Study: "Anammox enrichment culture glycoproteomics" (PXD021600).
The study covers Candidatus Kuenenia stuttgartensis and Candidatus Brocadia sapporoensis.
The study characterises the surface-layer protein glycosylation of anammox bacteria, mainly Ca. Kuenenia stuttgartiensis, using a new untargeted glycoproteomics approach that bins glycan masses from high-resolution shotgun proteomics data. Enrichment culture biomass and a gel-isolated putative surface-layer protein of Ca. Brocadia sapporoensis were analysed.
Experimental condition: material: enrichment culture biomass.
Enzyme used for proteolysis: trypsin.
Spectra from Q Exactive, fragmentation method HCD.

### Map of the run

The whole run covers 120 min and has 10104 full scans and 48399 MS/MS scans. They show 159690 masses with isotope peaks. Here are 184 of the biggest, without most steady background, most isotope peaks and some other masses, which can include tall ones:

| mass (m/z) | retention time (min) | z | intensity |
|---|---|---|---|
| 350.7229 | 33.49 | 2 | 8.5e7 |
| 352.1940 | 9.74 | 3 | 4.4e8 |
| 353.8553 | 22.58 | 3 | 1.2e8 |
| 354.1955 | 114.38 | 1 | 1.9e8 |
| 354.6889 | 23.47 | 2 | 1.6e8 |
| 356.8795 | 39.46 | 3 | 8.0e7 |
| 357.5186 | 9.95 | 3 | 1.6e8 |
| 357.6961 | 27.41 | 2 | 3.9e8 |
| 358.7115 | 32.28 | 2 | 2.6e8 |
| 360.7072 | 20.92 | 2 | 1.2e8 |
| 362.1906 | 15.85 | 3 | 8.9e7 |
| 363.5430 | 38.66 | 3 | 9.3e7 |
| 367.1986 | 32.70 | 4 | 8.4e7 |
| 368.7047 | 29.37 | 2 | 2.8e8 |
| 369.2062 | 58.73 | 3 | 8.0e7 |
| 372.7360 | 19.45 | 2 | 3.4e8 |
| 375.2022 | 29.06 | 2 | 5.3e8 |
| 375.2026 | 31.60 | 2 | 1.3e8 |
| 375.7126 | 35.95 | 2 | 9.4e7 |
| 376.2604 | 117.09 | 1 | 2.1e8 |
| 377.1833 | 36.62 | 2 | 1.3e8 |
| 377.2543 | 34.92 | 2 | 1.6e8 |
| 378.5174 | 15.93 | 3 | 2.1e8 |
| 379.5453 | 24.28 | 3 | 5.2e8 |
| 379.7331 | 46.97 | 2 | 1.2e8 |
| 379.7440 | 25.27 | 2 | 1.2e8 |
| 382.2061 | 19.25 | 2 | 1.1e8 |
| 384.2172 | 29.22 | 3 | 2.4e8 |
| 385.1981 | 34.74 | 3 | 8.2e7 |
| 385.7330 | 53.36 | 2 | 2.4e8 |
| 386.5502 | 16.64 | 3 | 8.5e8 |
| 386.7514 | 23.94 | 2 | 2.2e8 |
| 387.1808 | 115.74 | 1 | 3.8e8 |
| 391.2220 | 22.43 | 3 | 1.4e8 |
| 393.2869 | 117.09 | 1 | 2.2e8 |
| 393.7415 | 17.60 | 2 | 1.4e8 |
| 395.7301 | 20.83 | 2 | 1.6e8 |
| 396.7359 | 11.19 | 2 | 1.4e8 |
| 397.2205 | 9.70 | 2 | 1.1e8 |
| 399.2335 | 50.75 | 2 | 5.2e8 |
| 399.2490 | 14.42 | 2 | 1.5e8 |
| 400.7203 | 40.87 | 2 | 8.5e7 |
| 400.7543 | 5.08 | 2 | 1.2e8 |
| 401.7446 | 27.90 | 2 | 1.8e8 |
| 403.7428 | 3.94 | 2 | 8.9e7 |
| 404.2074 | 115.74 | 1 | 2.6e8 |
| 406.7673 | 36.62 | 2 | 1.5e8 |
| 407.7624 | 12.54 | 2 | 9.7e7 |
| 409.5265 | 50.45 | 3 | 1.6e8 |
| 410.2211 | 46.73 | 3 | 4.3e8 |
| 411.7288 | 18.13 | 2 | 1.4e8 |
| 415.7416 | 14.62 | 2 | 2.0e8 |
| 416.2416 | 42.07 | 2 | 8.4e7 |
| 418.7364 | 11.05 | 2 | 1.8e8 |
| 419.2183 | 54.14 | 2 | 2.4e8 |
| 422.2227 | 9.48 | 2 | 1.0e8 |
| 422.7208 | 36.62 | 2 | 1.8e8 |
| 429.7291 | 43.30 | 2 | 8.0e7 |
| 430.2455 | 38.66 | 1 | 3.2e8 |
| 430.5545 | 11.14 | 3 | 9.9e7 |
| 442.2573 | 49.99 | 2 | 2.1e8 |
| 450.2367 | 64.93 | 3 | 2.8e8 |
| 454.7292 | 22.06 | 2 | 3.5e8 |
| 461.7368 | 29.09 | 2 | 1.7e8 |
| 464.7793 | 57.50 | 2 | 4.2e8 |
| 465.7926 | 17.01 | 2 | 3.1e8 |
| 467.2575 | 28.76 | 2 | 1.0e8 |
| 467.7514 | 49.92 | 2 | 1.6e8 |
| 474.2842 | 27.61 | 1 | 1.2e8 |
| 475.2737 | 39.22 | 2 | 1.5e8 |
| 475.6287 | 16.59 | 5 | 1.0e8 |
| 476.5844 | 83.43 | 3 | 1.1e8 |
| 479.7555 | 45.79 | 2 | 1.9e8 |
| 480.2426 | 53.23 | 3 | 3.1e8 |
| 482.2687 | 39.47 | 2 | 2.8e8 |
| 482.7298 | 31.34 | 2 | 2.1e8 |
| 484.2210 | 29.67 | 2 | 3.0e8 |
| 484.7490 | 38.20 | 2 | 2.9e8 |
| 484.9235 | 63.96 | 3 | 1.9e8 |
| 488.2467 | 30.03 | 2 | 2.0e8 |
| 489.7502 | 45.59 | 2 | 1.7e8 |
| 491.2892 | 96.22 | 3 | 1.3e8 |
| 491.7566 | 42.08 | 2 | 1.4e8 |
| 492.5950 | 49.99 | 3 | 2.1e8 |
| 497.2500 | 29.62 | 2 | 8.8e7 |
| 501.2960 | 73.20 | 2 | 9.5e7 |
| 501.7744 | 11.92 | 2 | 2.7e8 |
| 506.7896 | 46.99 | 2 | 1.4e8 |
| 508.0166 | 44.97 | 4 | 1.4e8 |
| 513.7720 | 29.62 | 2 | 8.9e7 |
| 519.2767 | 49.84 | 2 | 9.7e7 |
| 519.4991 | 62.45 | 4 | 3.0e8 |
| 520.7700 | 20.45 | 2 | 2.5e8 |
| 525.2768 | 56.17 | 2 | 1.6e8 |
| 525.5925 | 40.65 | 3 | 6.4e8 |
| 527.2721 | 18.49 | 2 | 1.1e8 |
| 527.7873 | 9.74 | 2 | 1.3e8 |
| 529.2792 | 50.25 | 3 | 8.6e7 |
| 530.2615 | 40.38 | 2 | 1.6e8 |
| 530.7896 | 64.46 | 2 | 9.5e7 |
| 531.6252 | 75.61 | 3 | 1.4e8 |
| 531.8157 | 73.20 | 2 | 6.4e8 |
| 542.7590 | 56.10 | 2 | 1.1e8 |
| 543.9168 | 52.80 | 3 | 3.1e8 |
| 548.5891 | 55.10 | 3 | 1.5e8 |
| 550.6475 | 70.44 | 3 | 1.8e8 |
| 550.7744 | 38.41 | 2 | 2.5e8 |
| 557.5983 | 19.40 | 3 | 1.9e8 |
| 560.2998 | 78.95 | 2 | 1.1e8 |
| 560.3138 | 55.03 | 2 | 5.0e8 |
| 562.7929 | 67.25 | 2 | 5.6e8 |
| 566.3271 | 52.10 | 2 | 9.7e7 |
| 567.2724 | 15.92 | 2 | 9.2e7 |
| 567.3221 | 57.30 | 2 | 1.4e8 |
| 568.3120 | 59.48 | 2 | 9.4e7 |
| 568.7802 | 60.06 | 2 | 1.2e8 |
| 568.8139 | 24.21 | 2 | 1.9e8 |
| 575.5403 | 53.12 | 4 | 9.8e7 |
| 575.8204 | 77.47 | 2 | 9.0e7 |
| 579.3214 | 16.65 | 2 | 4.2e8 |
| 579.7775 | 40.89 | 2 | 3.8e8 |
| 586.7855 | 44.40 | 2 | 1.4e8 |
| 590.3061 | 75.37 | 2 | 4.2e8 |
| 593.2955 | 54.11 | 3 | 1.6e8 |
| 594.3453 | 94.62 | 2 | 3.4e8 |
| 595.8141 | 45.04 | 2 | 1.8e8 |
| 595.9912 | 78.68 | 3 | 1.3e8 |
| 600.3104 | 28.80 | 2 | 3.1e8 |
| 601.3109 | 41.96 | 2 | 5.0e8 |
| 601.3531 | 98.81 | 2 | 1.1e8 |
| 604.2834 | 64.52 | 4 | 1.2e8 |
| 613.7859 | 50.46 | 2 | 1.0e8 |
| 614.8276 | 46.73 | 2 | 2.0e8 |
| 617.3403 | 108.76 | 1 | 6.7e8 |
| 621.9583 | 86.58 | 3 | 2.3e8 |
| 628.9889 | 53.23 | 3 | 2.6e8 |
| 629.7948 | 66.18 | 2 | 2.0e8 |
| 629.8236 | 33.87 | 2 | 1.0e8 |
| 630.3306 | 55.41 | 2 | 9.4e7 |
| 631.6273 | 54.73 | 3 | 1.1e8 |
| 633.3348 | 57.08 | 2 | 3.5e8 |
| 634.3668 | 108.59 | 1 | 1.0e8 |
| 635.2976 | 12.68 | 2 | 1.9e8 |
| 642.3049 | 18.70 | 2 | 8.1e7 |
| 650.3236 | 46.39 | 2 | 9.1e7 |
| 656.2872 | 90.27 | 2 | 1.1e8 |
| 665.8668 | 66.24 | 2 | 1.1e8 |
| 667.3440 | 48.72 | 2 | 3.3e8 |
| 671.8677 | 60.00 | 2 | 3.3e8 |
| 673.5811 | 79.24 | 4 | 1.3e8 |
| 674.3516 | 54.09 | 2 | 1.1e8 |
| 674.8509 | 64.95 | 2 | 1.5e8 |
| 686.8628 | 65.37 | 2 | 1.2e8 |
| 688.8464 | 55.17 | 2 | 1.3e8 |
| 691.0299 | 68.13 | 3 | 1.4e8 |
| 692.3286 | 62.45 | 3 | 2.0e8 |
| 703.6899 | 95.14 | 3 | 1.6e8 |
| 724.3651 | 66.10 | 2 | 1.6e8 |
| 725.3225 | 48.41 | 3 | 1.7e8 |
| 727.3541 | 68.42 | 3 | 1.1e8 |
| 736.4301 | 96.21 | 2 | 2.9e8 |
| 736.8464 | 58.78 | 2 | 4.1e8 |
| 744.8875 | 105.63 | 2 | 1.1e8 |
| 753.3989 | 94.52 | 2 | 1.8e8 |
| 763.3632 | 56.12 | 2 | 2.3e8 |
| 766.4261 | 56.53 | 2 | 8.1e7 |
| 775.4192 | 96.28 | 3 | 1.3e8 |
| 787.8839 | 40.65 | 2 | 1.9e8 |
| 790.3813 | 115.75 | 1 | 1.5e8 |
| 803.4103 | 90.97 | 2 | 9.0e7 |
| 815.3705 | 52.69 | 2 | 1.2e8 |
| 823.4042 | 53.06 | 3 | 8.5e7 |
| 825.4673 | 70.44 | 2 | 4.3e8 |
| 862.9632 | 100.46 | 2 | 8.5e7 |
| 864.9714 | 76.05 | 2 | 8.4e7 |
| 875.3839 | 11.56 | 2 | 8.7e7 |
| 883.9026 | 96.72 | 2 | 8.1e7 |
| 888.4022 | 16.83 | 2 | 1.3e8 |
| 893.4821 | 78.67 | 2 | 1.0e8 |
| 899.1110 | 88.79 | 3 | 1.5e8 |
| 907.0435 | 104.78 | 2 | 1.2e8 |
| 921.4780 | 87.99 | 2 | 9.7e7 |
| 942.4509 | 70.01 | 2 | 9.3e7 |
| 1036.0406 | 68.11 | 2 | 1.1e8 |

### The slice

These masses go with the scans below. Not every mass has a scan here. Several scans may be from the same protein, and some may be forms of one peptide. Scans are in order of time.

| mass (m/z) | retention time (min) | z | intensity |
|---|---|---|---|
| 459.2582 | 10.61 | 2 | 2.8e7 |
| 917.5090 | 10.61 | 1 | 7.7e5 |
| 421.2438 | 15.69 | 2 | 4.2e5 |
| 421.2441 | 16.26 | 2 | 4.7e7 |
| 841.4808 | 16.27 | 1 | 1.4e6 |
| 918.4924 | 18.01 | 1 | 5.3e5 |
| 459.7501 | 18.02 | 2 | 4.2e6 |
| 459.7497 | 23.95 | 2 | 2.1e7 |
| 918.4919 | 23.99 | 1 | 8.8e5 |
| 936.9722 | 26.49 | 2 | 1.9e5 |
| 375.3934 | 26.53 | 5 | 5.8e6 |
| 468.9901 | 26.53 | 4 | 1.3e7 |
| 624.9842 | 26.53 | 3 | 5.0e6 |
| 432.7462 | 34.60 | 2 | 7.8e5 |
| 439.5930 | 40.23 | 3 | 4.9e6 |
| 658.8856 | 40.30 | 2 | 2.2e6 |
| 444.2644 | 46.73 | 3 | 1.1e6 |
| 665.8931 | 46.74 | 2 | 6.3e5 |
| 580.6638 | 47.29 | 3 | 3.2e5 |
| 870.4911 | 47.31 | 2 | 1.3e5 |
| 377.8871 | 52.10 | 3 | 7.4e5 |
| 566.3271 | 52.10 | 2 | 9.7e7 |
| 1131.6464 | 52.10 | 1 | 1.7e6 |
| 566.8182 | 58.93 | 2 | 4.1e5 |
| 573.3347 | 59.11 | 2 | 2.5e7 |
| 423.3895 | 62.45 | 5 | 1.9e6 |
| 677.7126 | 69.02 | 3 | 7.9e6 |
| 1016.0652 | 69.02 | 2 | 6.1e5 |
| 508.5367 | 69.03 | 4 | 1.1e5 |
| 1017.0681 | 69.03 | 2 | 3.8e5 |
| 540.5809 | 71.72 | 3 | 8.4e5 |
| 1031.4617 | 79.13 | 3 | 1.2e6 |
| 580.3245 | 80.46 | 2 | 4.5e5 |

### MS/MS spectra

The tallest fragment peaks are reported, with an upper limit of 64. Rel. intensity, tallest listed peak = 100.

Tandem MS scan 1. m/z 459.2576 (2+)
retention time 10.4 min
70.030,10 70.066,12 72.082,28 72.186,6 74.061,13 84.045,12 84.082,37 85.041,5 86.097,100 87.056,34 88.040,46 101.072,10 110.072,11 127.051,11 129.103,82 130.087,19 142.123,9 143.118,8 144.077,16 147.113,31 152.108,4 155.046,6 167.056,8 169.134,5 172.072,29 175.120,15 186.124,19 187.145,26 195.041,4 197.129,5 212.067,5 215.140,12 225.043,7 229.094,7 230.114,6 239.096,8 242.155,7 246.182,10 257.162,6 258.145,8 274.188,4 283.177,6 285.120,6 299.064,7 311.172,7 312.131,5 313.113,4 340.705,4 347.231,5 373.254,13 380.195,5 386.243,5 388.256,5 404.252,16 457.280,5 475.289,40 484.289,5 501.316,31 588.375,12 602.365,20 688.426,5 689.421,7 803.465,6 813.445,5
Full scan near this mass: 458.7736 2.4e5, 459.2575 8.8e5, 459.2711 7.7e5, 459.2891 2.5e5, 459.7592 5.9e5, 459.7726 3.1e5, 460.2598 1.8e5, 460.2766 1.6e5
Best hit: NGGTIAGTVK - 99%
From: Rhamnogalacturonan lyase domain-containing protein (kustd1713, Q1PZE4, Kuenenia stuttgartiensis)
Peak identities:
72.082,immonium V
74.061,immonium T
84.082,immonium K-NH3
86.097,immonium L/I
87.056,a1
129.103,y1-H2O
130.087,y1-NH3
144.077,a2
147.113,y1
155.046,b2-NH3
172.072,b2
187.145,internal TI-CO
197.129,internal TI-H2O
212.067,b3-NH3
215.140,internal TI
229.094,b3
230.114,internal AGT
246.182,y2
258.145,internal GTV
312.131,b4-H2O
313.113,b4-NH3
347.231,y3
386.243,y4-H2O
404.252,y4
457.280,y5-H2O
475.289,y5
588.375,y6
689.421,y7
803.465,y9

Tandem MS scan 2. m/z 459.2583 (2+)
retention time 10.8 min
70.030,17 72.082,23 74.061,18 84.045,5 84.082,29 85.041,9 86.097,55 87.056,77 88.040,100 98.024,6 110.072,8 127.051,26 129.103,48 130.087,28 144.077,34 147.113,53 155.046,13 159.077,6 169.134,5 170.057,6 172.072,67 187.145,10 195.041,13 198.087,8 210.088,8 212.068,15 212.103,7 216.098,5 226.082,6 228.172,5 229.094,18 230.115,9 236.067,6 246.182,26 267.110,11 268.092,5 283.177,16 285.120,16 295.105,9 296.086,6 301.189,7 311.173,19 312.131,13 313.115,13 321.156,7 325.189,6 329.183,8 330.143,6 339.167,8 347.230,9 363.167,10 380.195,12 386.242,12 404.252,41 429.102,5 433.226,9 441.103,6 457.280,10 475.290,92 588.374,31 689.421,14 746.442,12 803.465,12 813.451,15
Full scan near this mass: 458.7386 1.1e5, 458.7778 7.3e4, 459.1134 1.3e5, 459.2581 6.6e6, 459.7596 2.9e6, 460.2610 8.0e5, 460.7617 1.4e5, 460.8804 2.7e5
The same precursor as scan 1 and at about the same time. The peaks in common include that scan's y1, y2, y3, y4, y5, y6, y7 and y9.
Best hit: NGGTIAGTVK - 99%
From: Rhamnogalacturonan lyase domain-containing protein (kustd1713, Q1PZE4, Kuenenia stuttgartiensis)
Peak identities:
72.082,immonium V
74.061,immonium T
84.082,immonium K-NH3
86.097,immonium L/I
87.056,a1
129.103,y1-H2O
130.087,y1-NH3
144.077,a2
147.113,y1
155.046,b2-NH3
159.077,internal GT
172.072,b2
198.087,internal GGT-H2O
212.068,b3-NH3
212.103,internal AGT-H2O
216.098,internal GGT
228.172,y2-H2O
229.094,b3
230.115,internal AGT
246.182,y2
312.131,b4-H2O
313.115,b4-NH3
329.183,internal GGTI
330.143,b4
347.230,y3
386.242,y4-H2O
404.252,y4
457.280,y5-H2O
475.290,y5
588.374,y6
689.421,y7
746.442,y8
803.465,y9

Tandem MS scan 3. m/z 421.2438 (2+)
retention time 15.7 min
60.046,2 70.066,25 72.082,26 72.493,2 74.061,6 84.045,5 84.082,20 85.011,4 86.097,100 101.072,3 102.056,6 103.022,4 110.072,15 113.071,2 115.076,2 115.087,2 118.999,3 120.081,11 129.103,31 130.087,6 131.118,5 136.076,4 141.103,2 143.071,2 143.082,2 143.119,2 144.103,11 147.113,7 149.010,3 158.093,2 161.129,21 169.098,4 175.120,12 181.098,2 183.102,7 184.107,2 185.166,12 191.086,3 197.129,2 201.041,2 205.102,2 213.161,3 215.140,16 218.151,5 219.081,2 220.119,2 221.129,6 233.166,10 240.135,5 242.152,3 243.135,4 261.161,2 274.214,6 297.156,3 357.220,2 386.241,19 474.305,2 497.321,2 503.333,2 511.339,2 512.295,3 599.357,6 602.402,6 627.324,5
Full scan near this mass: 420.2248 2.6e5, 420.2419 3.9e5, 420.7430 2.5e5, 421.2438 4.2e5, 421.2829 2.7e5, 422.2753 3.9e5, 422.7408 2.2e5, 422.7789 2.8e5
Best hit: LEGGVPAAK - 95%
From: Rhamnogalacturonan lyase domain-containing protein (kustd1713, Q1PZE4, Kuenenia stuttgartiensis)
Peak identities:
70.066,immonium P
72.082,immonium V
84.045,immonium E-H2O
84.082,immonium K-NH3
86.097,immonium L/I
102.056,immonium E
115.087,internal AA-CO
129.103,y1-H2O
130.087,y1-NH3
141.103,internal PA-CO
143.082,internal AA
147.113,y1
169.098,internal PA
197.129,internal VP
215.140,a2
218.151,y2
240.135,internal PAA
243.135,b2
386.241,y4
599.357,y7

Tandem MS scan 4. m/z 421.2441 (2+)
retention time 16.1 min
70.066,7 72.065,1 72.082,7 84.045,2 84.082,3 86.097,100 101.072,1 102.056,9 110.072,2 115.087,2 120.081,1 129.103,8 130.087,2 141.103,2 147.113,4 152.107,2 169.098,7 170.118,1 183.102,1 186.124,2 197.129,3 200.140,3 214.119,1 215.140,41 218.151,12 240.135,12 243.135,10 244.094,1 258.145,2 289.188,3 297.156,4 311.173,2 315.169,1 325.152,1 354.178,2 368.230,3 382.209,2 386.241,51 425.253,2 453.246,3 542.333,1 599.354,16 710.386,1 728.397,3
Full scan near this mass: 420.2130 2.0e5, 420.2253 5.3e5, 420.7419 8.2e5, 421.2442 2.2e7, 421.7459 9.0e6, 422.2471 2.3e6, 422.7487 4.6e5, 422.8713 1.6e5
Same precursor as scan 3 and at about the same time. Recurring here: that scan's b2, y1, y2, y4 and y7.
Best hit: LEGGVPAAK - 99%
From: Rhamnogalacturonan lyase domain-containing protein (kustd1713, Q1PZE4, Kuenenia stuttgartiensis)
Peak identities:
70.066,immonium P
72.082,immonium V
84.045,immonium E-H2O
84.082,immonium K-NH3
86.097,immonium L/I
102.056,immonium E
129.103,y1-H2O
130.087,y1-NH3
141.103,internal PA-CO
147.113,y1
169.098,internal PA
197.129,internal VP
200.140,y2-H2O
214.119,internal GGV
215.140,a2
218.151,y2
240.135,internal PAA
243.135,b2
244.094,internal EGG
289.188,y3
311.173,internal GGVP
368.230,y4-H2O
386.241,y4
542.333,y6
599.354,y7
710.386,y8-H2O
728.397,y8

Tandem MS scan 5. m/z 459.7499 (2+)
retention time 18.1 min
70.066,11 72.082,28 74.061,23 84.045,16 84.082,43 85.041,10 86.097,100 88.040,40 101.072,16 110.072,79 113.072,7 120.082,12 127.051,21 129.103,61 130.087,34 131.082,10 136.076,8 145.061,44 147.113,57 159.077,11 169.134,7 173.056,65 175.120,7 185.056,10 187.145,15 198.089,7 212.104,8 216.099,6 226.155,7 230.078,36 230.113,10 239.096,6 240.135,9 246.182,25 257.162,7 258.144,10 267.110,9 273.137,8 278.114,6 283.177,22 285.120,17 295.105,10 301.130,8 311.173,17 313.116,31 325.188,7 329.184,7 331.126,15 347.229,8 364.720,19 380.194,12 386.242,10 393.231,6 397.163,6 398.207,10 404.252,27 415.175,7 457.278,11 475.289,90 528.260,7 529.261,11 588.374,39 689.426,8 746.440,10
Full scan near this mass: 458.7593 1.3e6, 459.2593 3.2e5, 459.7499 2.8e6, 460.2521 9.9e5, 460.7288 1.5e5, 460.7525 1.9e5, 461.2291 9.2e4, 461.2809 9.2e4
Relative to scan 2, this peptide measures about 0.98 Da heavier. Recurring here: that scan's y1, y2, y3, y4, y5, y6, y7 and y8. Shifted by that mass: that scan's b2 to 173.056, b3 to 230.078, b4 to 331.126.
Best hit: N(deam)GGTIAGTVK - 98%
From: Rhamnogalacturonan lyase domain-containing protein (kustd1713, Q1PZE4, Kuenenia stuttgartiensis)
Peak identities:
72.082,immonium V
74.061,immonium T
84.082,immonium K-NH3
86.097,immonium L/I
88.040,a1
129.103,y1-H2O
130.087,y1-NH3
131.082,internal GT-CO
145.061,a2
147.113,y1
159.077,internal GT
173.056,b2
198.089,internal GGT-H2O
212.104,internal AGT-H2O
216.099,internal GGT
230.078,b3
230.113,internal AGT
240.135,internal GTV-H2O
246.182,y2
258.144,internal GTV
313.116,b4-H2O
329.184,internal GGTI
331.126,b4
347.229,y3
364.720,y8-H2O 2+
386.242,y4-H2O
393.231,y9-H2O 2+
404.252,y4
457.278,y5-H2O
475.289,y5
588.374,y6
689.426,y7
746.440,y8

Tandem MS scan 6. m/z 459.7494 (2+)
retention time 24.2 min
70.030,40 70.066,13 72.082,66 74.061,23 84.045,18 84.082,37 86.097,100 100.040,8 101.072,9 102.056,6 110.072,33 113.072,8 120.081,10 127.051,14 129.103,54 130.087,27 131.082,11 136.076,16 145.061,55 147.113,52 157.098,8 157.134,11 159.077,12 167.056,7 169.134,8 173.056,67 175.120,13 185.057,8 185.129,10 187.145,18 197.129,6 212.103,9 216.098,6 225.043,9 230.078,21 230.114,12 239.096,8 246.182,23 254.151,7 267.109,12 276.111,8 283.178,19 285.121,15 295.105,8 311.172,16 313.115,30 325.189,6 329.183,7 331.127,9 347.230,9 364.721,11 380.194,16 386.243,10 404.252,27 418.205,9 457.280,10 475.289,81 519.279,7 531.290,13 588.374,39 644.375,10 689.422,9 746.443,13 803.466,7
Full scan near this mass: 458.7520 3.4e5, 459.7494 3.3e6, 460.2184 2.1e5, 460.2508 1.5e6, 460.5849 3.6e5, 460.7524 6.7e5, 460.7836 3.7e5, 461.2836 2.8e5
Same precursor as scan 5, but 6 min later. The peaks in common include scan 5's y1, y2, y3, y4, y5, y6, y7 and y8.
Best hit: N(deam)GGTIAGTVK - 99%
From: Rhamnogalacturonan lyase domain-containing protein (kustd1713, Q1PZE4, Kuenenia stuttgartiensis)
Peak identities:
72.082,immonium V
74.061,immonium T
84.082,immonium K-NH3
86.097,immonium L/I
129.103,y1-H2O
130.087,y1-NH3
131.082,internal GT-CO
145.061,a2
147.113,y1
157.134,internal IA-CO
159.077,internal GT
173.056,b2
185.129,internal IA
212.103,internal AGT-H2O
216.098,internal GGT
230.078,b3
230.114,internal AGT
246.182,y2
313.115,b4-H2O
329.183,internal GGTI
331.127,b4
347.230,y3
364.721,y8-H2O 2+
386.243,y4-H2O
404.252,y4
457.280,y5-H2O
475.289,y5
588.374,y6
689.422,y7
746.443,y8
803.466,y9

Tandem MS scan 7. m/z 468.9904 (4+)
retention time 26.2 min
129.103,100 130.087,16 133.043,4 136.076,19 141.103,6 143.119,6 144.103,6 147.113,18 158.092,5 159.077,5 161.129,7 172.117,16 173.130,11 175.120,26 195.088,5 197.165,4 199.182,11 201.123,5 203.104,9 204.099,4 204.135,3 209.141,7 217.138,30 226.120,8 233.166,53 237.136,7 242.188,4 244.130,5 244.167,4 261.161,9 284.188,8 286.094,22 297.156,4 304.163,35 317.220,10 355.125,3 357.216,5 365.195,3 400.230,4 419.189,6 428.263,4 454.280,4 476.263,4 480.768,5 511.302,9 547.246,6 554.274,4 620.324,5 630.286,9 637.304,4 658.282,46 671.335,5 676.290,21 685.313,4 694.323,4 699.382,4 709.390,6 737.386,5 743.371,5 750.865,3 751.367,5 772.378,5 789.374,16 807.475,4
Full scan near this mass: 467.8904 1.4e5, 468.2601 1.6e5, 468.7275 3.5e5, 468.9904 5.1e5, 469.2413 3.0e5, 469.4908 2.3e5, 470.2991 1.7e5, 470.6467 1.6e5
Best hit: MLKIDKDEQTC(cam)GHGLK - 99%
From: Rhamnogalacturonan lyase domain-containing protein (kustd1713, Q1PZE4, Kuenenia stuttgartiensis)
Peak identities:
129.103,y1-H2O
130.087,y1-NH3
133.043,immonium C(cam)
147.113,y1
217.138,a2
242.188,y2-H2O
317.220,y3
454.280,y4
511.302,y5
671.335,y6
685.313,y12-H2O 2+
694.323,y12 2+
750.865,y13 2+
751.367,y13 2+ isotope
772.378,y7

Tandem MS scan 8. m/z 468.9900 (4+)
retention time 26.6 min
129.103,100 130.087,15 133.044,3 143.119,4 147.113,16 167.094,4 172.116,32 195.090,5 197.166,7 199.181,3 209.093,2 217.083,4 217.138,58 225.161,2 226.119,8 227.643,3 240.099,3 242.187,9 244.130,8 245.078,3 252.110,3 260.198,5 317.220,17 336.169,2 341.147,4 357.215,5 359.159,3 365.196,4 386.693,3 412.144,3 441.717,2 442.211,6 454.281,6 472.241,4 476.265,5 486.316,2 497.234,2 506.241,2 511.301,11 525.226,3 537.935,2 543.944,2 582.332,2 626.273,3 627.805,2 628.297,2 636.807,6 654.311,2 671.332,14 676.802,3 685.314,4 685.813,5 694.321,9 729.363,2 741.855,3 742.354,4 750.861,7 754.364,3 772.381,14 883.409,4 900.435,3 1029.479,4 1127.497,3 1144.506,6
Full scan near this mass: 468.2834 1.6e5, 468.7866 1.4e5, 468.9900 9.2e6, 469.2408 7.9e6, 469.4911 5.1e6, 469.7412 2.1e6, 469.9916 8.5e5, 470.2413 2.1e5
The same precursor as scan 7 and at about the same time. The peaks in common include that scan's y1, y3, y4, y5, y6, y7, y12 2+ and y13 2+.
Best hit: MLKIDKDEQTC(cam)GHGLK - 99%
From: Rhamnogalacturonan lyase domain-containing protein (kustd1713, Q1PZE4, Kuenenia stuttgartiensis)
Peak identities:
129.103,y1-H2O
130.087,y1-NH3
133.044,immonium C(cam)
147.113,y1
167.094,internal GH-CO
195.090,internal GH
217.083,internal DE-CO
217.138,a2
227.643,y4 2+
242.187,y2-H2O
244.130,internal DK
245.078,internal DE
252.110,internal GHG
260.198,y2
317.220,y3
336.169,y6 2+
357.215,internal KID
359.159,internal DKD
365.196,internal GHGL
386.693,y7 2+
412.144,internal C(cam)GHG
441.717,y8-H2O 2+
442.211,y8-NH3 2+
454.281,y4
472.241,internal IDKD
486.316,b4
506.241,y9-H2O 2+
511.301,y5
627.805,y11-H2O 2+
628.297,y11-NH3 2+
636.807,y11 2+
654.311,y6-NH3
671.332,y6
685.314,y12-H2O 2+
685.813,y12-NH3 2+
694.321,y12 2+
741.855,y13-H2O 2+
742.354,y13-NH3 2+
750.861,y13 2+
754.364,y7-H2O
772.381,y7
883.409,y8-NH3
900.435,y8
1029.479,y9
1144.506,y10

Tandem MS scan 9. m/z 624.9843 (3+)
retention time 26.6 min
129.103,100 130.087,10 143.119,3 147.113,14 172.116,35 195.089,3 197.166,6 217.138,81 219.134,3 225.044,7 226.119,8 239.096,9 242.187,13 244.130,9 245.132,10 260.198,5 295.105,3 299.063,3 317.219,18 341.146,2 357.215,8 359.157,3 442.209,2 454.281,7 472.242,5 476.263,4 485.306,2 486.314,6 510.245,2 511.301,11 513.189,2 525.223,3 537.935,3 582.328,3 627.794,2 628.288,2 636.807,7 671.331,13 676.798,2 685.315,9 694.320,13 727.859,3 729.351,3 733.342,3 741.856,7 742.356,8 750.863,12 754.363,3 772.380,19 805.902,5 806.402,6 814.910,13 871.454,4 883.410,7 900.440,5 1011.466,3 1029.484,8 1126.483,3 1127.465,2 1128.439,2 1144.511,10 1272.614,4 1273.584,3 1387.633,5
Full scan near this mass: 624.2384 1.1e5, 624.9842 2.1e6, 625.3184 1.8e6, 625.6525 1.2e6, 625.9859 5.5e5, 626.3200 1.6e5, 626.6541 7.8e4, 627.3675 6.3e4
The same neutral mass as scan 8, in a different charge state and at about the same time. Shared peaks include that scan's y6, y7, y8, y9, y10, y11 2+, y12 2+ and y13 2+.
Best hit: MLKIDKDEQTC(cam)GHGLK - 99%
From: Rhamnogalacturonan lyase domain-containing protein (kustd1713, Q1PZE4, Kuenenia stuttgartiensis)
Peak identities:
129.103,y1-H2O
130.087,y1-NH3
147.113,y1
195.089,internal GH
217.138,a2
242.187,y2-H2O
244.130,internal DK
245.132,b2
260.198,y2
317.219,y3
357.215,internal KID
359.157,internal DKD
442.209,y8-NH3 2+
454.281,y4
472.242,internal IDKD
486.314,b4
511.301,y5
628.288,y11-NH3 2+
636.807,y11 2+
671.331,y6
685.315,y12-H2O 2+
694.320,y12 2+
741.856,y13-H2O 2+
742.356,y13-NH3 2+
750.863,y13 2+
754.363,y7-H2O
772.380,y7
805.902,y14-H2O 2+
806.402,y14-NH3 2+
814.910,y14 2+
871.454,y15 2+
883.410,y8-NH3
900.440,y8
1011.466,y9-H2O
1029.484,y9
1144.511,y10
1272.614,y11
1387.633,y12

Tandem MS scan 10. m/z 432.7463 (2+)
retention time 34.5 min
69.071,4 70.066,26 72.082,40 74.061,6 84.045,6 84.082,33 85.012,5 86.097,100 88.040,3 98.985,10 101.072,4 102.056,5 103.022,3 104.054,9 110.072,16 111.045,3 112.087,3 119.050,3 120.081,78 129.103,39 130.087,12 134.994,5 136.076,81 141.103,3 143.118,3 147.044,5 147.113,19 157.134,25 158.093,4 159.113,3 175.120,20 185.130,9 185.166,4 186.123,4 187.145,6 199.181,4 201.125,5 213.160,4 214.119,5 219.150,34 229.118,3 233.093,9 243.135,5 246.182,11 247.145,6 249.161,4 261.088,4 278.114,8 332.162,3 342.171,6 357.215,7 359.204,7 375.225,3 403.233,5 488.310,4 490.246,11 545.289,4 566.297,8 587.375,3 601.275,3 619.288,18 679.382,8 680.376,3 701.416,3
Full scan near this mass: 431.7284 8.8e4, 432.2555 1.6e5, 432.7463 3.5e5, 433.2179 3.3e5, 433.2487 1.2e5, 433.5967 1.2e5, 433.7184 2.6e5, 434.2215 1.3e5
Best hit: YNVIEVK - 95%
From: Rhamnogalacturonan lyase domain-containing protein (kustd1713, Q1PZE4, Kuenenia stuttgartiensis)
Peak identities:
72.082,immonium V
84.045,immonium E-H2O
84.082,immonium K-NH3
86.097,immonium L/I
102.056,immonium E
129.103,y1-H2O
130.087,y1-NH3
136.076,immonium Y
147.113,y1
246.182,y2
261.088,b2-NH3
278.114,b2
357.215,y3-H2O
375.225,y3
488.310,y4
587.375,y5
701.416,y6

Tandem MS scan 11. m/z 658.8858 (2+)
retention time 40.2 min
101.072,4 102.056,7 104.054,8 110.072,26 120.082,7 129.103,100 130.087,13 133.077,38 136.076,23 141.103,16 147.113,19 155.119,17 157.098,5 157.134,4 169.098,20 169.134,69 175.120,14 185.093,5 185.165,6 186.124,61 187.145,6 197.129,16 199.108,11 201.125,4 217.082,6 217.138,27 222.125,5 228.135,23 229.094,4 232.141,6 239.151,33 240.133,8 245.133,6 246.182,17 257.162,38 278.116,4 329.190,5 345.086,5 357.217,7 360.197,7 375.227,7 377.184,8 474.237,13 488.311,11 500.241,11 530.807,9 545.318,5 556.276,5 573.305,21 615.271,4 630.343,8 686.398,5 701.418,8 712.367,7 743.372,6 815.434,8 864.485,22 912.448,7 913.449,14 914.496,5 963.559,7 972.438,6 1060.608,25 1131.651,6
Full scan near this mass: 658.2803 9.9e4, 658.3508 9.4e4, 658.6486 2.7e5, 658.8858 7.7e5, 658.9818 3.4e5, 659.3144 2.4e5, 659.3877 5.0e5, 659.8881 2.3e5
Relative to scan 10, this peptide measures about 452.28 Da heavier. Recurring here: that scan's y1, y2, y3, y4 and y6.
Best hit: GKAPVYNVIEVK - 99%
From: Rhamnogalacturonan lyase domain-containing protein (kustd1713, Q1PZE4, Kuenenia stuttgartiensis)
Peak identities:
102.056,immonium E
129.103,y1-H2O
130.087,y1-NH3
136.076,immonium Y
147.113,y1
169.098,b2-NH3
186.124,b2
239.151,b3-H2O
240.133,b3-NH3
246.182,y2
257.162,b3
357.217,y3-H2O
375.227,y3
377.184,internal VYN
474.237,internal PVYN
488.311,y4
530.807,y9 2+
573.305,internal PVYNV
701.418,y6
864.485,y7
963.559,y8
1060.608,y9
1131.651,y10

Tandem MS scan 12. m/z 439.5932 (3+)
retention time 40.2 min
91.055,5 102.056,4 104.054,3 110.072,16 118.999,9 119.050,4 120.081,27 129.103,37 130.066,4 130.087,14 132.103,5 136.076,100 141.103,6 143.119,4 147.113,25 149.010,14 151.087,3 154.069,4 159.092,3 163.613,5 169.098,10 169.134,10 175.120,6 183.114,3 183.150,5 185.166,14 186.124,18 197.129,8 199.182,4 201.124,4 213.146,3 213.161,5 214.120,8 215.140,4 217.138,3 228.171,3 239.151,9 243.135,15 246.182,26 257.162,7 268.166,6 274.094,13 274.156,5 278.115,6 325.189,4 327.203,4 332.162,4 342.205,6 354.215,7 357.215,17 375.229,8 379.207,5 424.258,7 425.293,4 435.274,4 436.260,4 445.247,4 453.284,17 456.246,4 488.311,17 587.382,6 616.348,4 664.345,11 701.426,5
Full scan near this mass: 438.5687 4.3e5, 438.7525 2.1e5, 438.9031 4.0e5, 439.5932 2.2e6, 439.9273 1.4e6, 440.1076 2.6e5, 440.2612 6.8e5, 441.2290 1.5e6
The same neutral mass as scan 11, at another charge and at about the same time. Shared peaks include that scan's b2, b3, y1, y2, y3, y4 and y6.
Best hit: GKAPVYNVIEVK - 99%
From: Rhamnogalacturonan lyase domain-containing protein (kustd1713, Q1PZE4, Kuenenia stuttgartiensis)
Peak identities:
102.056,immonium E
129.103,y1-H2O
130.087,y1-NH3
136.076,immonium Y
147.113,y1
169.098,b2-NH3
169.134,internal PV-CO
185.166,internal VI-CO
186.124,b2
197.129,internal PV
213.161,internal VI
214.120,internal NV
215.140,internal IE-CO
228.171,y2-H2O
239.151,b3-H2O
243.135,internal IE
246.182,y2
257.162,b3
268.166,internal APV
278.115,internal YN
327.203,internal NVI
342.205,internal VIE
354.215,b4
357.215,y3-H2O
375.229,y3
435.274,b5-H2O
436.260,b5-NH3
453.284,b5
456.246,internal NVIE
488.311,y4
587.382,y5
616.348,b6
701.426,y6

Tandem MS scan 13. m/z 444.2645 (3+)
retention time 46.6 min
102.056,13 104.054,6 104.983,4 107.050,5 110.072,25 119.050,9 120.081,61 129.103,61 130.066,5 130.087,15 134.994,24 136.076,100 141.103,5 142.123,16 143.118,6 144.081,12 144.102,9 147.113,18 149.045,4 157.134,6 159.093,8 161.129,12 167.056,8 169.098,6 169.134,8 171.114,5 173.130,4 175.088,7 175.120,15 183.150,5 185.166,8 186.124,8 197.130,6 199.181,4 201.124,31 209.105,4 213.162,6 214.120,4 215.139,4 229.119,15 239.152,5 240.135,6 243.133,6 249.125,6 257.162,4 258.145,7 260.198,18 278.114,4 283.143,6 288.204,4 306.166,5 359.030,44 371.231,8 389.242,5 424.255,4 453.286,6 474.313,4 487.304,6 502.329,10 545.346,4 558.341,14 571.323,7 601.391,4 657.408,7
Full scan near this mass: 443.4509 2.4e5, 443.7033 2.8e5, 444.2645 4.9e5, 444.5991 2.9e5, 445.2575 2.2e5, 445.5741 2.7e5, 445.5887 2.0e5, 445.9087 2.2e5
Best hit: GKAPVYNVIE(me)VK - 45%
From: Rhamnogalacturonan lyase domain-containing protein (kustd1713, Q1PZE4, Kuenenia stuttgartiensis), if the peptide is right
Peak identities:
120.081,b3-H2O 2+
129.103,y1-H2O
130.087,y1-NH3
136.076,immonium Y
147.113,y1
169.098,b2-NH3
186.124,b2
239.152,b3-H2O
240.135,b3-NH3
257.162,b3
371.231,y3-H2O
389.242,y3
453.286,b5
502.329,y4
601.391,y5

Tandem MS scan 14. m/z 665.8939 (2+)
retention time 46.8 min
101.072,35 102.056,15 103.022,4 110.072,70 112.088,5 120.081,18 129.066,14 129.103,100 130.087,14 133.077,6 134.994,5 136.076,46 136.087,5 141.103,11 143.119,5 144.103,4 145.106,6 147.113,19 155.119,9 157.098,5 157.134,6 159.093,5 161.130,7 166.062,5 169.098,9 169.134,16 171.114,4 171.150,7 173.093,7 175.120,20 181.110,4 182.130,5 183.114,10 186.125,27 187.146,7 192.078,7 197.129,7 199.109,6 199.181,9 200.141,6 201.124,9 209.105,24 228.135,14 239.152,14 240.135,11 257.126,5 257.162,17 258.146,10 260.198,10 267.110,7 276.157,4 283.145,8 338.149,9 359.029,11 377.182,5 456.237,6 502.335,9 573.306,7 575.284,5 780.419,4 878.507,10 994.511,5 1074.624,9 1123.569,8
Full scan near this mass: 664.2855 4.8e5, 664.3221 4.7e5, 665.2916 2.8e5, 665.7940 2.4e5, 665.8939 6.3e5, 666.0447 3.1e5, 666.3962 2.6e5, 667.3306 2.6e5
Best hit: GKAPVYNVIE(me)VK - 25%
From: Rhamnogalacturonan lyase domain-containing protein (kustd1713, Q1PZE4, Kuenenia stuttgartiensis), if the peptide is right
Peak identities:
129.103,y1-H2O
130.087,y1-NH3
136.076,immonium Y
147.113,y1
169.098,b2-NH3
186.125,b2
239.152,b3-H2O
240.135,b3-NH3
257.162,b3
377.182,internal VYN
573.306,internal PVYNV
878.507,y7
1074.624,y9

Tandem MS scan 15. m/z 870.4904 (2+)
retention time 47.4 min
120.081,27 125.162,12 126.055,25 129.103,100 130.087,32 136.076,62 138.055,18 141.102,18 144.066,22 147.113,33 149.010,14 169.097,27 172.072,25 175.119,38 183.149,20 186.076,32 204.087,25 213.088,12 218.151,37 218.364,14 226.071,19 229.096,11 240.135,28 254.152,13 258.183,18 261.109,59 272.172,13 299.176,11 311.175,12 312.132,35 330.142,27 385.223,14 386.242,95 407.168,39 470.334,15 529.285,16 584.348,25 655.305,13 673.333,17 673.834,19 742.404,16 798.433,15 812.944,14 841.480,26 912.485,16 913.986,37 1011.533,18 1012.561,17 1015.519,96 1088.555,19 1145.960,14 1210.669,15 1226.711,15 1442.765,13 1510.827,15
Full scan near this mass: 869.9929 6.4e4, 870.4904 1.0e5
Against scan 2, this peptide measures about 822.46 Da heavier. Recurring here: that scan's b2, b3, b4 and y1. Moved by the same mass: scan 2's y4 to 1226.711 (y13 here).
Best hit: NGGTIAGTVKLEGGVPAAK - 99%
From: Rhamnogalacturonan lyase domain-containing protein (kustd1713, Q1PZE4, Kuenenia stuttgartiensis)
Peak identities:
129.103,y1-H2O
130.087,y1-NH3
147.113,y1
172.072,b2
218.151,y2
229.096,b3
240.135,internal PAA
254.152,internal GVP
311.175,internal GGVP
312.132,b4-H2O
330.142,b4
386.242,y4
655.305,b8-NH3
841.480,y9
1226.711,y13

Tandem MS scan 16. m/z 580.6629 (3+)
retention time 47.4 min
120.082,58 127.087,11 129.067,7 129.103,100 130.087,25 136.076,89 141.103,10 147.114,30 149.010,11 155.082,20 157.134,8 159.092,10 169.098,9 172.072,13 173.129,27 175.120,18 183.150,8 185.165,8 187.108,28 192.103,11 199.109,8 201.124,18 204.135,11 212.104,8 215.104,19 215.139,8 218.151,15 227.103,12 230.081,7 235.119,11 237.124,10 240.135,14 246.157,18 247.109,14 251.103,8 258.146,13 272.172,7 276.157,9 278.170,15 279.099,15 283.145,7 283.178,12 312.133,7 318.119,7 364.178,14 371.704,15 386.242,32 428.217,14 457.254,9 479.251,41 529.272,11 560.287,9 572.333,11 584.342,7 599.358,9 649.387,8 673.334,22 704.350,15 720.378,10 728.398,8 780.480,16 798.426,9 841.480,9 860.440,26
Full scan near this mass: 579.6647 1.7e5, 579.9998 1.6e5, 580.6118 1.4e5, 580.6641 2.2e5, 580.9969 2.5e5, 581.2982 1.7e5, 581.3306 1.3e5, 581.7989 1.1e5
Same neutral mass as scan 15, at another charge and at about the same time. Shared peaks include scan 15's b2, y1, y2, y4 and y9.
Best hit: NGGTIAGTVKLEGGVPAAK - 90%
From: Rhamnogalacturonan lyase domain-containing protein (kustd1713, Q1PZE4, Kuenenia stuttgartiensis)
Peak identities:
129.103,y1-H2O
130.087,y1-NH3
147.114,y1
172.072,b2
201.124,y2-NH3
218.151,y2
312.133,b4-H2O
386.242,y4
599.358,y7
649.387,y14 2+
728.398,y8
841.480,y9

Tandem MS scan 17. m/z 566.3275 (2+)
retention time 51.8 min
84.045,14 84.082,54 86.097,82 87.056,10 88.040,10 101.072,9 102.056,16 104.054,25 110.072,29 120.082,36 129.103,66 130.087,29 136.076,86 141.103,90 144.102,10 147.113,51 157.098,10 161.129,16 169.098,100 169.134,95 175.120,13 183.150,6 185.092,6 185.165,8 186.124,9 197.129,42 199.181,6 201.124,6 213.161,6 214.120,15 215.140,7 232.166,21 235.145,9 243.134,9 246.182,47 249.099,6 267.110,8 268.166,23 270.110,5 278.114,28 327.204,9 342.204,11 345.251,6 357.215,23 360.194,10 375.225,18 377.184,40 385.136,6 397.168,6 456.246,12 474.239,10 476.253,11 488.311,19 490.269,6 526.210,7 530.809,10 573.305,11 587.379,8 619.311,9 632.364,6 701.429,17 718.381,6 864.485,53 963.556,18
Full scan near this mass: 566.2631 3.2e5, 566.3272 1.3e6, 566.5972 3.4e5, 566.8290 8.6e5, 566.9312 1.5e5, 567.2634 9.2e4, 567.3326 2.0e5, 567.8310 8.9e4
Against scan 11, the neutral mass is about 185.12 Da lighter. Recurring here: that scan's y1, y2, y3, y4, y7, y8 and y9 2+.
Best hit: APVYNVIEVK - 99%
From: Rhamnogalacturonan lyase domain-containing protein (kustd1713, Q1PZE4, Kuenenia stuttgartiensis)
Peak identities:
84.045,immonium E-H2O
84.082,immonium K-NH3
86.097,immonium L/I
87.056,immonium N
102.056,immonium E
129.103,y1-H2O
130.087,y1-NH3
136.076,immonium Y
141.103,a2
147.113,y1
169.098,b2
169.134,internal PV-CO
185.165,internal VI-CO
186.124,internal NV-CO
197.129,internal PV
213.161,internal VI
214.120,internal NV
215.140,internal IE-CO
243.134,internal IE
246.182,y2
268.166,b3
278.114,internal YN
327.204,internal NVI
342.204,internal VIE
357.215,y3-H2O
360.194,internal PVY
375.225,y3
377.184,internal VYN
456.246,internal NVIE
474.239,internal PVYN
476.253,internal VYNV
488.311,y4
490.269,internal YNVI
530.809,y9 2+
573.305,internal PVYNV
587.379,y5
864.485,y7
963.556,y8

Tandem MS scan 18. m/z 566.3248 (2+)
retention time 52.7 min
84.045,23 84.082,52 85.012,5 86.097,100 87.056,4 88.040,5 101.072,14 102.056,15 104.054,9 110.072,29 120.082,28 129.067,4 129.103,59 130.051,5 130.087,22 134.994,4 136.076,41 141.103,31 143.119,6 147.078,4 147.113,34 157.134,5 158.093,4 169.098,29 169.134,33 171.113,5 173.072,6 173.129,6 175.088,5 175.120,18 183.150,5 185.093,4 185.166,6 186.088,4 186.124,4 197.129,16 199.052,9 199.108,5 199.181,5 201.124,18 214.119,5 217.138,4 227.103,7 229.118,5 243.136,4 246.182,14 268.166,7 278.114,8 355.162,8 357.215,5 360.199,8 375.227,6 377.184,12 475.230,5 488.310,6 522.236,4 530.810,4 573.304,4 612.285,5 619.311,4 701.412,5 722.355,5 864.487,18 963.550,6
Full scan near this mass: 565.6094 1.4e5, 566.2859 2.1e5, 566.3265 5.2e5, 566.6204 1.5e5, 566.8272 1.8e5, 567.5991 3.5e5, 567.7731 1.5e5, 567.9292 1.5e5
The same precursor as scan 17. The peaks in common include scan 17's b3, y1, y2, y3, y4, y7, y8 and y9 2+.
Best hit: APVYNVIEVK - 99%
From: Rhamnogalacturonan lyase domain-containing protein (kustd1713, Q1PZE4, Kuenenia stuttgartiensis)
Peak identities:
84.045,immonium E-H2O
84.082,immonium K-NH3
86.097,immonium L/I
87.056,immonium N
102.056,immonium E
129.103,y1-H2O
130.087,y1-NH3
136.076,immonium Y
141.103,a2
147.113,y1
169.098,b2
246.182,y2
268.166,b3
357.215,y3-H2O
375.227,y3
377.184,internal VYN
488.310,y4
530.810,y9 2+
573.304,internal PVYNV
701.412,y6
864.487,y7
963.550,y8

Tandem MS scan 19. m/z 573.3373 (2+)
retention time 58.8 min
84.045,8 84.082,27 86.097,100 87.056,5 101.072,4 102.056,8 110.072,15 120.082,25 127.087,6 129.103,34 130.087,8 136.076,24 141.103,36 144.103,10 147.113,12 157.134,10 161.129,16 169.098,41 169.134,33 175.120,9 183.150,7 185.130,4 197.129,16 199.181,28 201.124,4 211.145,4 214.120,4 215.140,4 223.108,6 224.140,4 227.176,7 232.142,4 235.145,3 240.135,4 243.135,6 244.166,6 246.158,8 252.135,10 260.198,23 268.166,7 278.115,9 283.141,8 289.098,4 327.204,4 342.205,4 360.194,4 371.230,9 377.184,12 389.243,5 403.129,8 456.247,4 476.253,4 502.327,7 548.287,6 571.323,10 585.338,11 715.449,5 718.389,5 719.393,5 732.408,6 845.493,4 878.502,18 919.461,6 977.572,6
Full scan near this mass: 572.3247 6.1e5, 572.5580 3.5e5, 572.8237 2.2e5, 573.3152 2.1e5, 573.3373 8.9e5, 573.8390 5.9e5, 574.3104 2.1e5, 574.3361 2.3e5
Best hit: APVYNVIE(me)VK - 35%
From: Rhamnogalacturonan lyase domain-containing protein (kustd1713, Q1PZE4, Kuenenia stuttgartiensis), if the peptide is right
Peak identities:
84.082,immonium K-NH3
86.097,immonium L/I
87.056,immonium N
129.103,y1-H2O
130.087,y1-NH3
136.076,immonium Y
141.103,a2
147.113,y1
169.098,b2
268.166,b3
327.204,internal NVI
360.194,internal PVY
371.230,y3-H2O
377.184,internal VYN
389.243,y3
476.253,internal VYNV
502.327,y4
878.502,y7
977.572,y8

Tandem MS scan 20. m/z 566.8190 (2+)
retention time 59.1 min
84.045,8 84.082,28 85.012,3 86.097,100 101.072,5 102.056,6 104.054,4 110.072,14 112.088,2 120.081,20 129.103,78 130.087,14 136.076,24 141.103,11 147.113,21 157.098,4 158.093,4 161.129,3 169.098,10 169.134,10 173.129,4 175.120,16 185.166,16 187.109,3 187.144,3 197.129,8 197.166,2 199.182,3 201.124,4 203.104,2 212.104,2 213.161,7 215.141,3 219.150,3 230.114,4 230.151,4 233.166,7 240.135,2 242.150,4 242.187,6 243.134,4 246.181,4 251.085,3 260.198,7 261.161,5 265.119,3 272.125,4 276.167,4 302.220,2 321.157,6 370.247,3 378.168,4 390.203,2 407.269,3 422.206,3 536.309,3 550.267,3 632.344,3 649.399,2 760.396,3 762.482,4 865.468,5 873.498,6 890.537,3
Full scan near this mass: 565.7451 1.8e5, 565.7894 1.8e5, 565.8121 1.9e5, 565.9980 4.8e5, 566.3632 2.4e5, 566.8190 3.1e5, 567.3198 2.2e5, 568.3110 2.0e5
Best hit: APVYN(deam)VIEVK - 30%
From: Rhamnogalacturonan lyase domain-containing protein (kustd1713, Q1PZE4, Kuenenia stuttgartiensis), if the peptide is right
Peak identities:
84.045,immonium E-H2O
84.082,immonium K-NH3
86.097,immonium L/I
102.056,immonium E
129.103,y1-H2O
130.087,y1-NH3
136.076,immonium Y
141.103,a2
147.113,y1
169.098,b2
246.181,y2
378.168,internal VYN(deam)
865.468,y7

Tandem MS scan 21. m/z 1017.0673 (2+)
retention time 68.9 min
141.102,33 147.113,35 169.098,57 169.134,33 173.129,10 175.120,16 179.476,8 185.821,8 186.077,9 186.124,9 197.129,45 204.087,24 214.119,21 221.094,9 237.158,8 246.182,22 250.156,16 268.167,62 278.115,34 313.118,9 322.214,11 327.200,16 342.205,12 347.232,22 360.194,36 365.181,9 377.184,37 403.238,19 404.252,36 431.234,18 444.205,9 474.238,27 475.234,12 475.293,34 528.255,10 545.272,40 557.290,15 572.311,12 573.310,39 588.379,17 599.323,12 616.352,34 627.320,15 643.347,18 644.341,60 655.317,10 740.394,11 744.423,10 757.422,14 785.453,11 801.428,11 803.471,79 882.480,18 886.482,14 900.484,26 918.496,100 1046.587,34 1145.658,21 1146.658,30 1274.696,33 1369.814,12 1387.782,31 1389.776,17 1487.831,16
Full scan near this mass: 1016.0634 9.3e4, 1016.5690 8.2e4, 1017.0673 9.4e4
Best hit: APVYNVIEVKN(deam)GGTIAGTVK via the M+2 peak - 90%
From: Rhamnogalacturonan lyase domain-containing protein (kustd1713, Q1PZE4, Kuenenia stuttgartiensis)
Peak identities:
141.102,a2
147.113,y1
169.098,b2
169.134,internal PV-CO
186.124,internal NV-CO
197.129,internal PV
214.119,internal NV
246.182,y2
250.156,b3-H2O
268.167,b3
278.115,internal YN
342.205,internal VIE
347.232,y3
360.194,internal PVY
377.184,internal VYN
403.238,a4
404.252,y4
431.234,b4
474.238,internal PVYN
475.293,y5
528.255,b5-NH3
545.272,b5
588.379,y6
616.352,a6
627.320,b6-NH3
643.347,b12 2+
644.341,b6
740.394,b7-NH3
757.422,b7
785.453,y9-H2O
803.471,y9
882.480,y17 2+
886.482,b8
900.484,y10-H2O
918.496,y10
1046.587,y11
1145.658,y12
1146.658,y12 isotope
1274.696,y13
1387.782,y14

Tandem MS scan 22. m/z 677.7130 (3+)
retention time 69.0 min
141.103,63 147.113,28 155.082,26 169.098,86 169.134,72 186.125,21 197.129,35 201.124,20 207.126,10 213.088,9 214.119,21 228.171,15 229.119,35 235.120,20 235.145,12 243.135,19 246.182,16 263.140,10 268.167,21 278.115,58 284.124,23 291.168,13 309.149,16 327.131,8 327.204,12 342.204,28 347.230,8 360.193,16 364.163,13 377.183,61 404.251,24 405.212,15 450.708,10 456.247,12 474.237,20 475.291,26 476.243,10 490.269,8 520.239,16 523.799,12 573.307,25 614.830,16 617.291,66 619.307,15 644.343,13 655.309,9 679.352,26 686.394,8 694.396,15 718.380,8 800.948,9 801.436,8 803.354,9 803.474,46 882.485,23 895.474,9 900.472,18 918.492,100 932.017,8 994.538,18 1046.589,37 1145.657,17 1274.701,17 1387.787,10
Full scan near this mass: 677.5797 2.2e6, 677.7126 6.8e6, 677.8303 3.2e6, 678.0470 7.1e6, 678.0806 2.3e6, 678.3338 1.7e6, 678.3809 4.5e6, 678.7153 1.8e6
Against scan 5, this peptide measures about 1112.63 Da heavier. Shared peaks include that scan's y1, y2, y3, y4 and y5.
Best hit: APVYNVIEVKN(deam)GGTIAGTVK - 99%
From: Rhamnogalacturonan lyase domain-containing protein (kustd1713, Q1PZE4, Kuenenia stuttgartiensis)
Peak identities:
141.103,a2
147.113,y1
169.098,b2
169.134,internal PV-CO
186.125,internal NV-CO
197.129,internal PV
201.124,internal TV
214.119,internal NV
228.171,y2-H2O
229.119,internal EV
235.145,internal VY-CO
243.135,internal IE
246.182,y2
263.140,internal VY
268.167,b3
278.115,internal YN
327.204,internal NVI
342.204,internal VIE
347.230,y3
360.193,internal PVY
377.183,internal VYN
404.251,y4
456.247,internal NVIE
474.237,internal PVYN
475.291,y5
490.269,internal YNVI
523.799,y11 2+
573.307,internal PVYNV
614.830,b11 2+
644.343,b6
686.394,internal PVYNVI
694.396,y14 2+
800.948,y16 2+
882.485,y17 2+
918.492,y10
932.017,y18 2+
1046.589,y11
1145.657,y12
1274.701,y13
1387.787,y14

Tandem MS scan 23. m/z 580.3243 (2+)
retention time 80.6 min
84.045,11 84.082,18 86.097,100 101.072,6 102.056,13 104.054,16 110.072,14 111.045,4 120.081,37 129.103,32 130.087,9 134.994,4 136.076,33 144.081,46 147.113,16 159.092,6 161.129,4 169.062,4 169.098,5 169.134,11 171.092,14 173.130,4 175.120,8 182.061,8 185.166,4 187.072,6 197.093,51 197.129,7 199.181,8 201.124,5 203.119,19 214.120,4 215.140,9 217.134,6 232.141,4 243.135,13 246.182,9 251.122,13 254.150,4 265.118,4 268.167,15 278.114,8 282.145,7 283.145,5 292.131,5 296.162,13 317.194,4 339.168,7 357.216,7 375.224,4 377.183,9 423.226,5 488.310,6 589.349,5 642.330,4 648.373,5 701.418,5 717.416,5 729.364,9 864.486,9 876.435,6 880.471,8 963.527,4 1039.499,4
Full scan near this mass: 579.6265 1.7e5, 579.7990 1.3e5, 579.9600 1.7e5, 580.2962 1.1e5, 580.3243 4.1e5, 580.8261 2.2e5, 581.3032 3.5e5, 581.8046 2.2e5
Relative to scan 17, this peptide measures about 27.99 Da heavier. Recurring here: scan 17's y1, y2, y3, y4 and y7. Shifted by that mass: scan 17's b2 to 197.093, b3 to 296.162.
Best hit: (fo)-APVYNVIEVK - 85%
From: Rhamnogalacturonan lyase domain-containing protein (kustd1713, Q1PZE4, Kuenenia stuttgartiensis)
Peak identities:
84.045,immonium E-H2O
84.082,immonium K-NH3
86.097,immonium L/I
102.056,immonium E
129.103,y1-H2O
130.087,y1-NH3
136.076,immonium Y
147.113,y1
169.098,a2
197.093,b2
246.182,y2
268.167,a3
296.162,b3
357.216,y3-H2O
375.224,y3
377.183,internal VYN
488.310,y4
701.418,y6
864.486,y7

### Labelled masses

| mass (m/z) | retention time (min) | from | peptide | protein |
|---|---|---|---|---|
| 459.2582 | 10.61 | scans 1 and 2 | NGGTIAGTVK | Rhamnogalacturonan lyase domain-containing protein (Q1PZE4) |
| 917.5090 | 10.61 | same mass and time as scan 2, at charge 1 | NGGTIAGTVK | Rhamnogalacturonan lyase domain-containing protein (Q1PZE4) |
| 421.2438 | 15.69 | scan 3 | LEGGVPAAK | Rhamnogalacturonan lyase domain-containing protein (Q1PZE4) |
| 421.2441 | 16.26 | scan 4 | LEGGVPAAK | Rhamnogalacturonan lyase domain-containing protein (Q1PZE4) |
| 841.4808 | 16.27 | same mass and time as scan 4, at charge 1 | LEGGVPAAK | Rhamnogalacturonan lyase domain-containing protein (Q1PZE4) |
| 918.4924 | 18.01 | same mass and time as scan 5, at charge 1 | N(deam)GGTIAGTVK | Rhamnogalacturonan lyase domain-containing protein (Q1PZE4) |
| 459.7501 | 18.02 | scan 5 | N(deam)GGTIAGTVK | Rhamnogalacturonan lyase domain-containing protein (Q1PZE4) |
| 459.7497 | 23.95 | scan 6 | N(deam)GGTIAGTVK | Rhamnogalacturonan lyase domain-containing protein (Q1PZE4) |
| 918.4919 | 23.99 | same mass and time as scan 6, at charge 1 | N(deam)GGTIAGTVK | Rhamnogalacturonan lyase domain-containing protein (Q1PZE4) |
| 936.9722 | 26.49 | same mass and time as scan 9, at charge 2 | MLKIDKDEQTC(cam)GHGLK | Rhamnogalacturonan lyase domain-containing protein (Q1PZE4) |
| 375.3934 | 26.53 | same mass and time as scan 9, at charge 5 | MLKIDKDEQTC(cam)GHGLK | Rhamnogalacturonan lyase domain-containing protein (Q1PZE4) |
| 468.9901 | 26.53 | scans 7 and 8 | MLKIDKDEQTC(cam)GHGLK | Rhamnogalacturonan lyase domain-containing protein (Q1PZE4) |
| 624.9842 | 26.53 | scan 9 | MLKIDKDEQTC(cam)GHGLK | Rhamnogalacturonan lyase domain-containing protein (Q1PZE4) |
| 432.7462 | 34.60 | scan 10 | YNVIEVK | Rhamnogalacturonan lyase domain-containing protein (Q1PZE4) |
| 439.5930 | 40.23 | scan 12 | GKAPVYNVIEVK | Rhamnogalacturonan lyase domain-containing protein (Q1PZE4) |
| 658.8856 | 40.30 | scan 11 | GKAPVYNVIEVK | Rhamnogalacturonan lyase domain-containing protein (Q1PZE4) |
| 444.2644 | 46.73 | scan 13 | GKAPVYNVIE(me)VK (only a guess) | Rhamnogalacturonan lyase domain-containing protein (Q1PZE4), if the peptide is right |
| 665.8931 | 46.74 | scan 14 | GKAPVYNVIE(me)VK (only a guess) | Rhamnogalacturonan lyase domain-containing protein (Q1PZE4), if the peptide is right |
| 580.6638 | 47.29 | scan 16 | NGGTIAGTVKLEGGVPAAK | Rhamnogalacturonan lyase domain-containing protein (Q1PZE4) |
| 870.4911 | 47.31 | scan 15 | NGGTIAGTVKLEGGVPAAK | Rhamnogalacturonan lyase domain-containing protein (Q1PZE4) |
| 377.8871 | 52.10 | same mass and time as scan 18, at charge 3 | APVYNVIEVK | Rhamnogalacturonan lyase domain-containing protein (Q1PZE4) |
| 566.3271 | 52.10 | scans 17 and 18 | APVYNVIEVK | Rhamnogalacturonan lyase domain-containing protein (Q1PZE4) |
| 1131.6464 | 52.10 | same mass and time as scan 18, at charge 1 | APVYNVIEVK | Rhamnogalacturonan lyase domain-containing protein (Q1PZE4) |
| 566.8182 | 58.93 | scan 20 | APVYN(deam)VIEVK (only a guess) | Rhamnogalacturonan lyase domain-containing protein (Q1PZE4), if the peptide is right |
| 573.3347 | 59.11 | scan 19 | APVYNVIE(me)VK (only a guess) | Rhamnogalacturonan lyase domain-containing protein (Q1PZE4), if the peptide is right |
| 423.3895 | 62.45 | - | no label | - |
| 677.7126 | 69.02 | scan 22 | APVYNVIEVKN(deam)GGTIAGTVK | Rhamnogalacturonan lyase domain-containing protein (Q1PZE4) |
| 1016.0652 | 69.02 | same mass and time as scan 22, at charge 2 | APVYNVIEVKN(deam)GGTIAGTVK | Rhamnogalacturonan lyase domain-containing protein (Q1PZE4) |
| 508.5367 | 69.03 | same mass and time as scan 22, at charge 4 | APVYNVIEVKN(deam)GGTIAGTVK | Rhamnogalacturonan lyase domain-containing protein (Q1PZE4) |
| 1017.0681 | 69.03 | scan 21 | APVYNVIEVKN(deam)GGTIAGTVK via the M+2 peak | Rhamnogalacturonan lyase domain-containing protein (Q1PZE4) |
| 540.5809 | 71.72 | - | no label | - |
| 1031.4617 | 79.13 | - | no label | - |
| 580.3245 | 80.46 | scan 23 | (fo)-APVYNVIEVK | Rhamnogalacturonan lyase domain-containing protein (Q1PZE4) |

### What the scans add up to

- Scans 1, 2, 3, 4, 5, 6, 7, 8, 9, 10, 11, 12, 15, 16, 17, 18, 21, 22 and 23: 8 peptides of Rhamnogalacturonan lyase domain-containing protein (kustd1713, Q1PZE4, Kuenenia stuttgartiensis). These scans cover residues 33-79 of its 252 residues. Scans 13, 14, 19 and 20 may belong here too.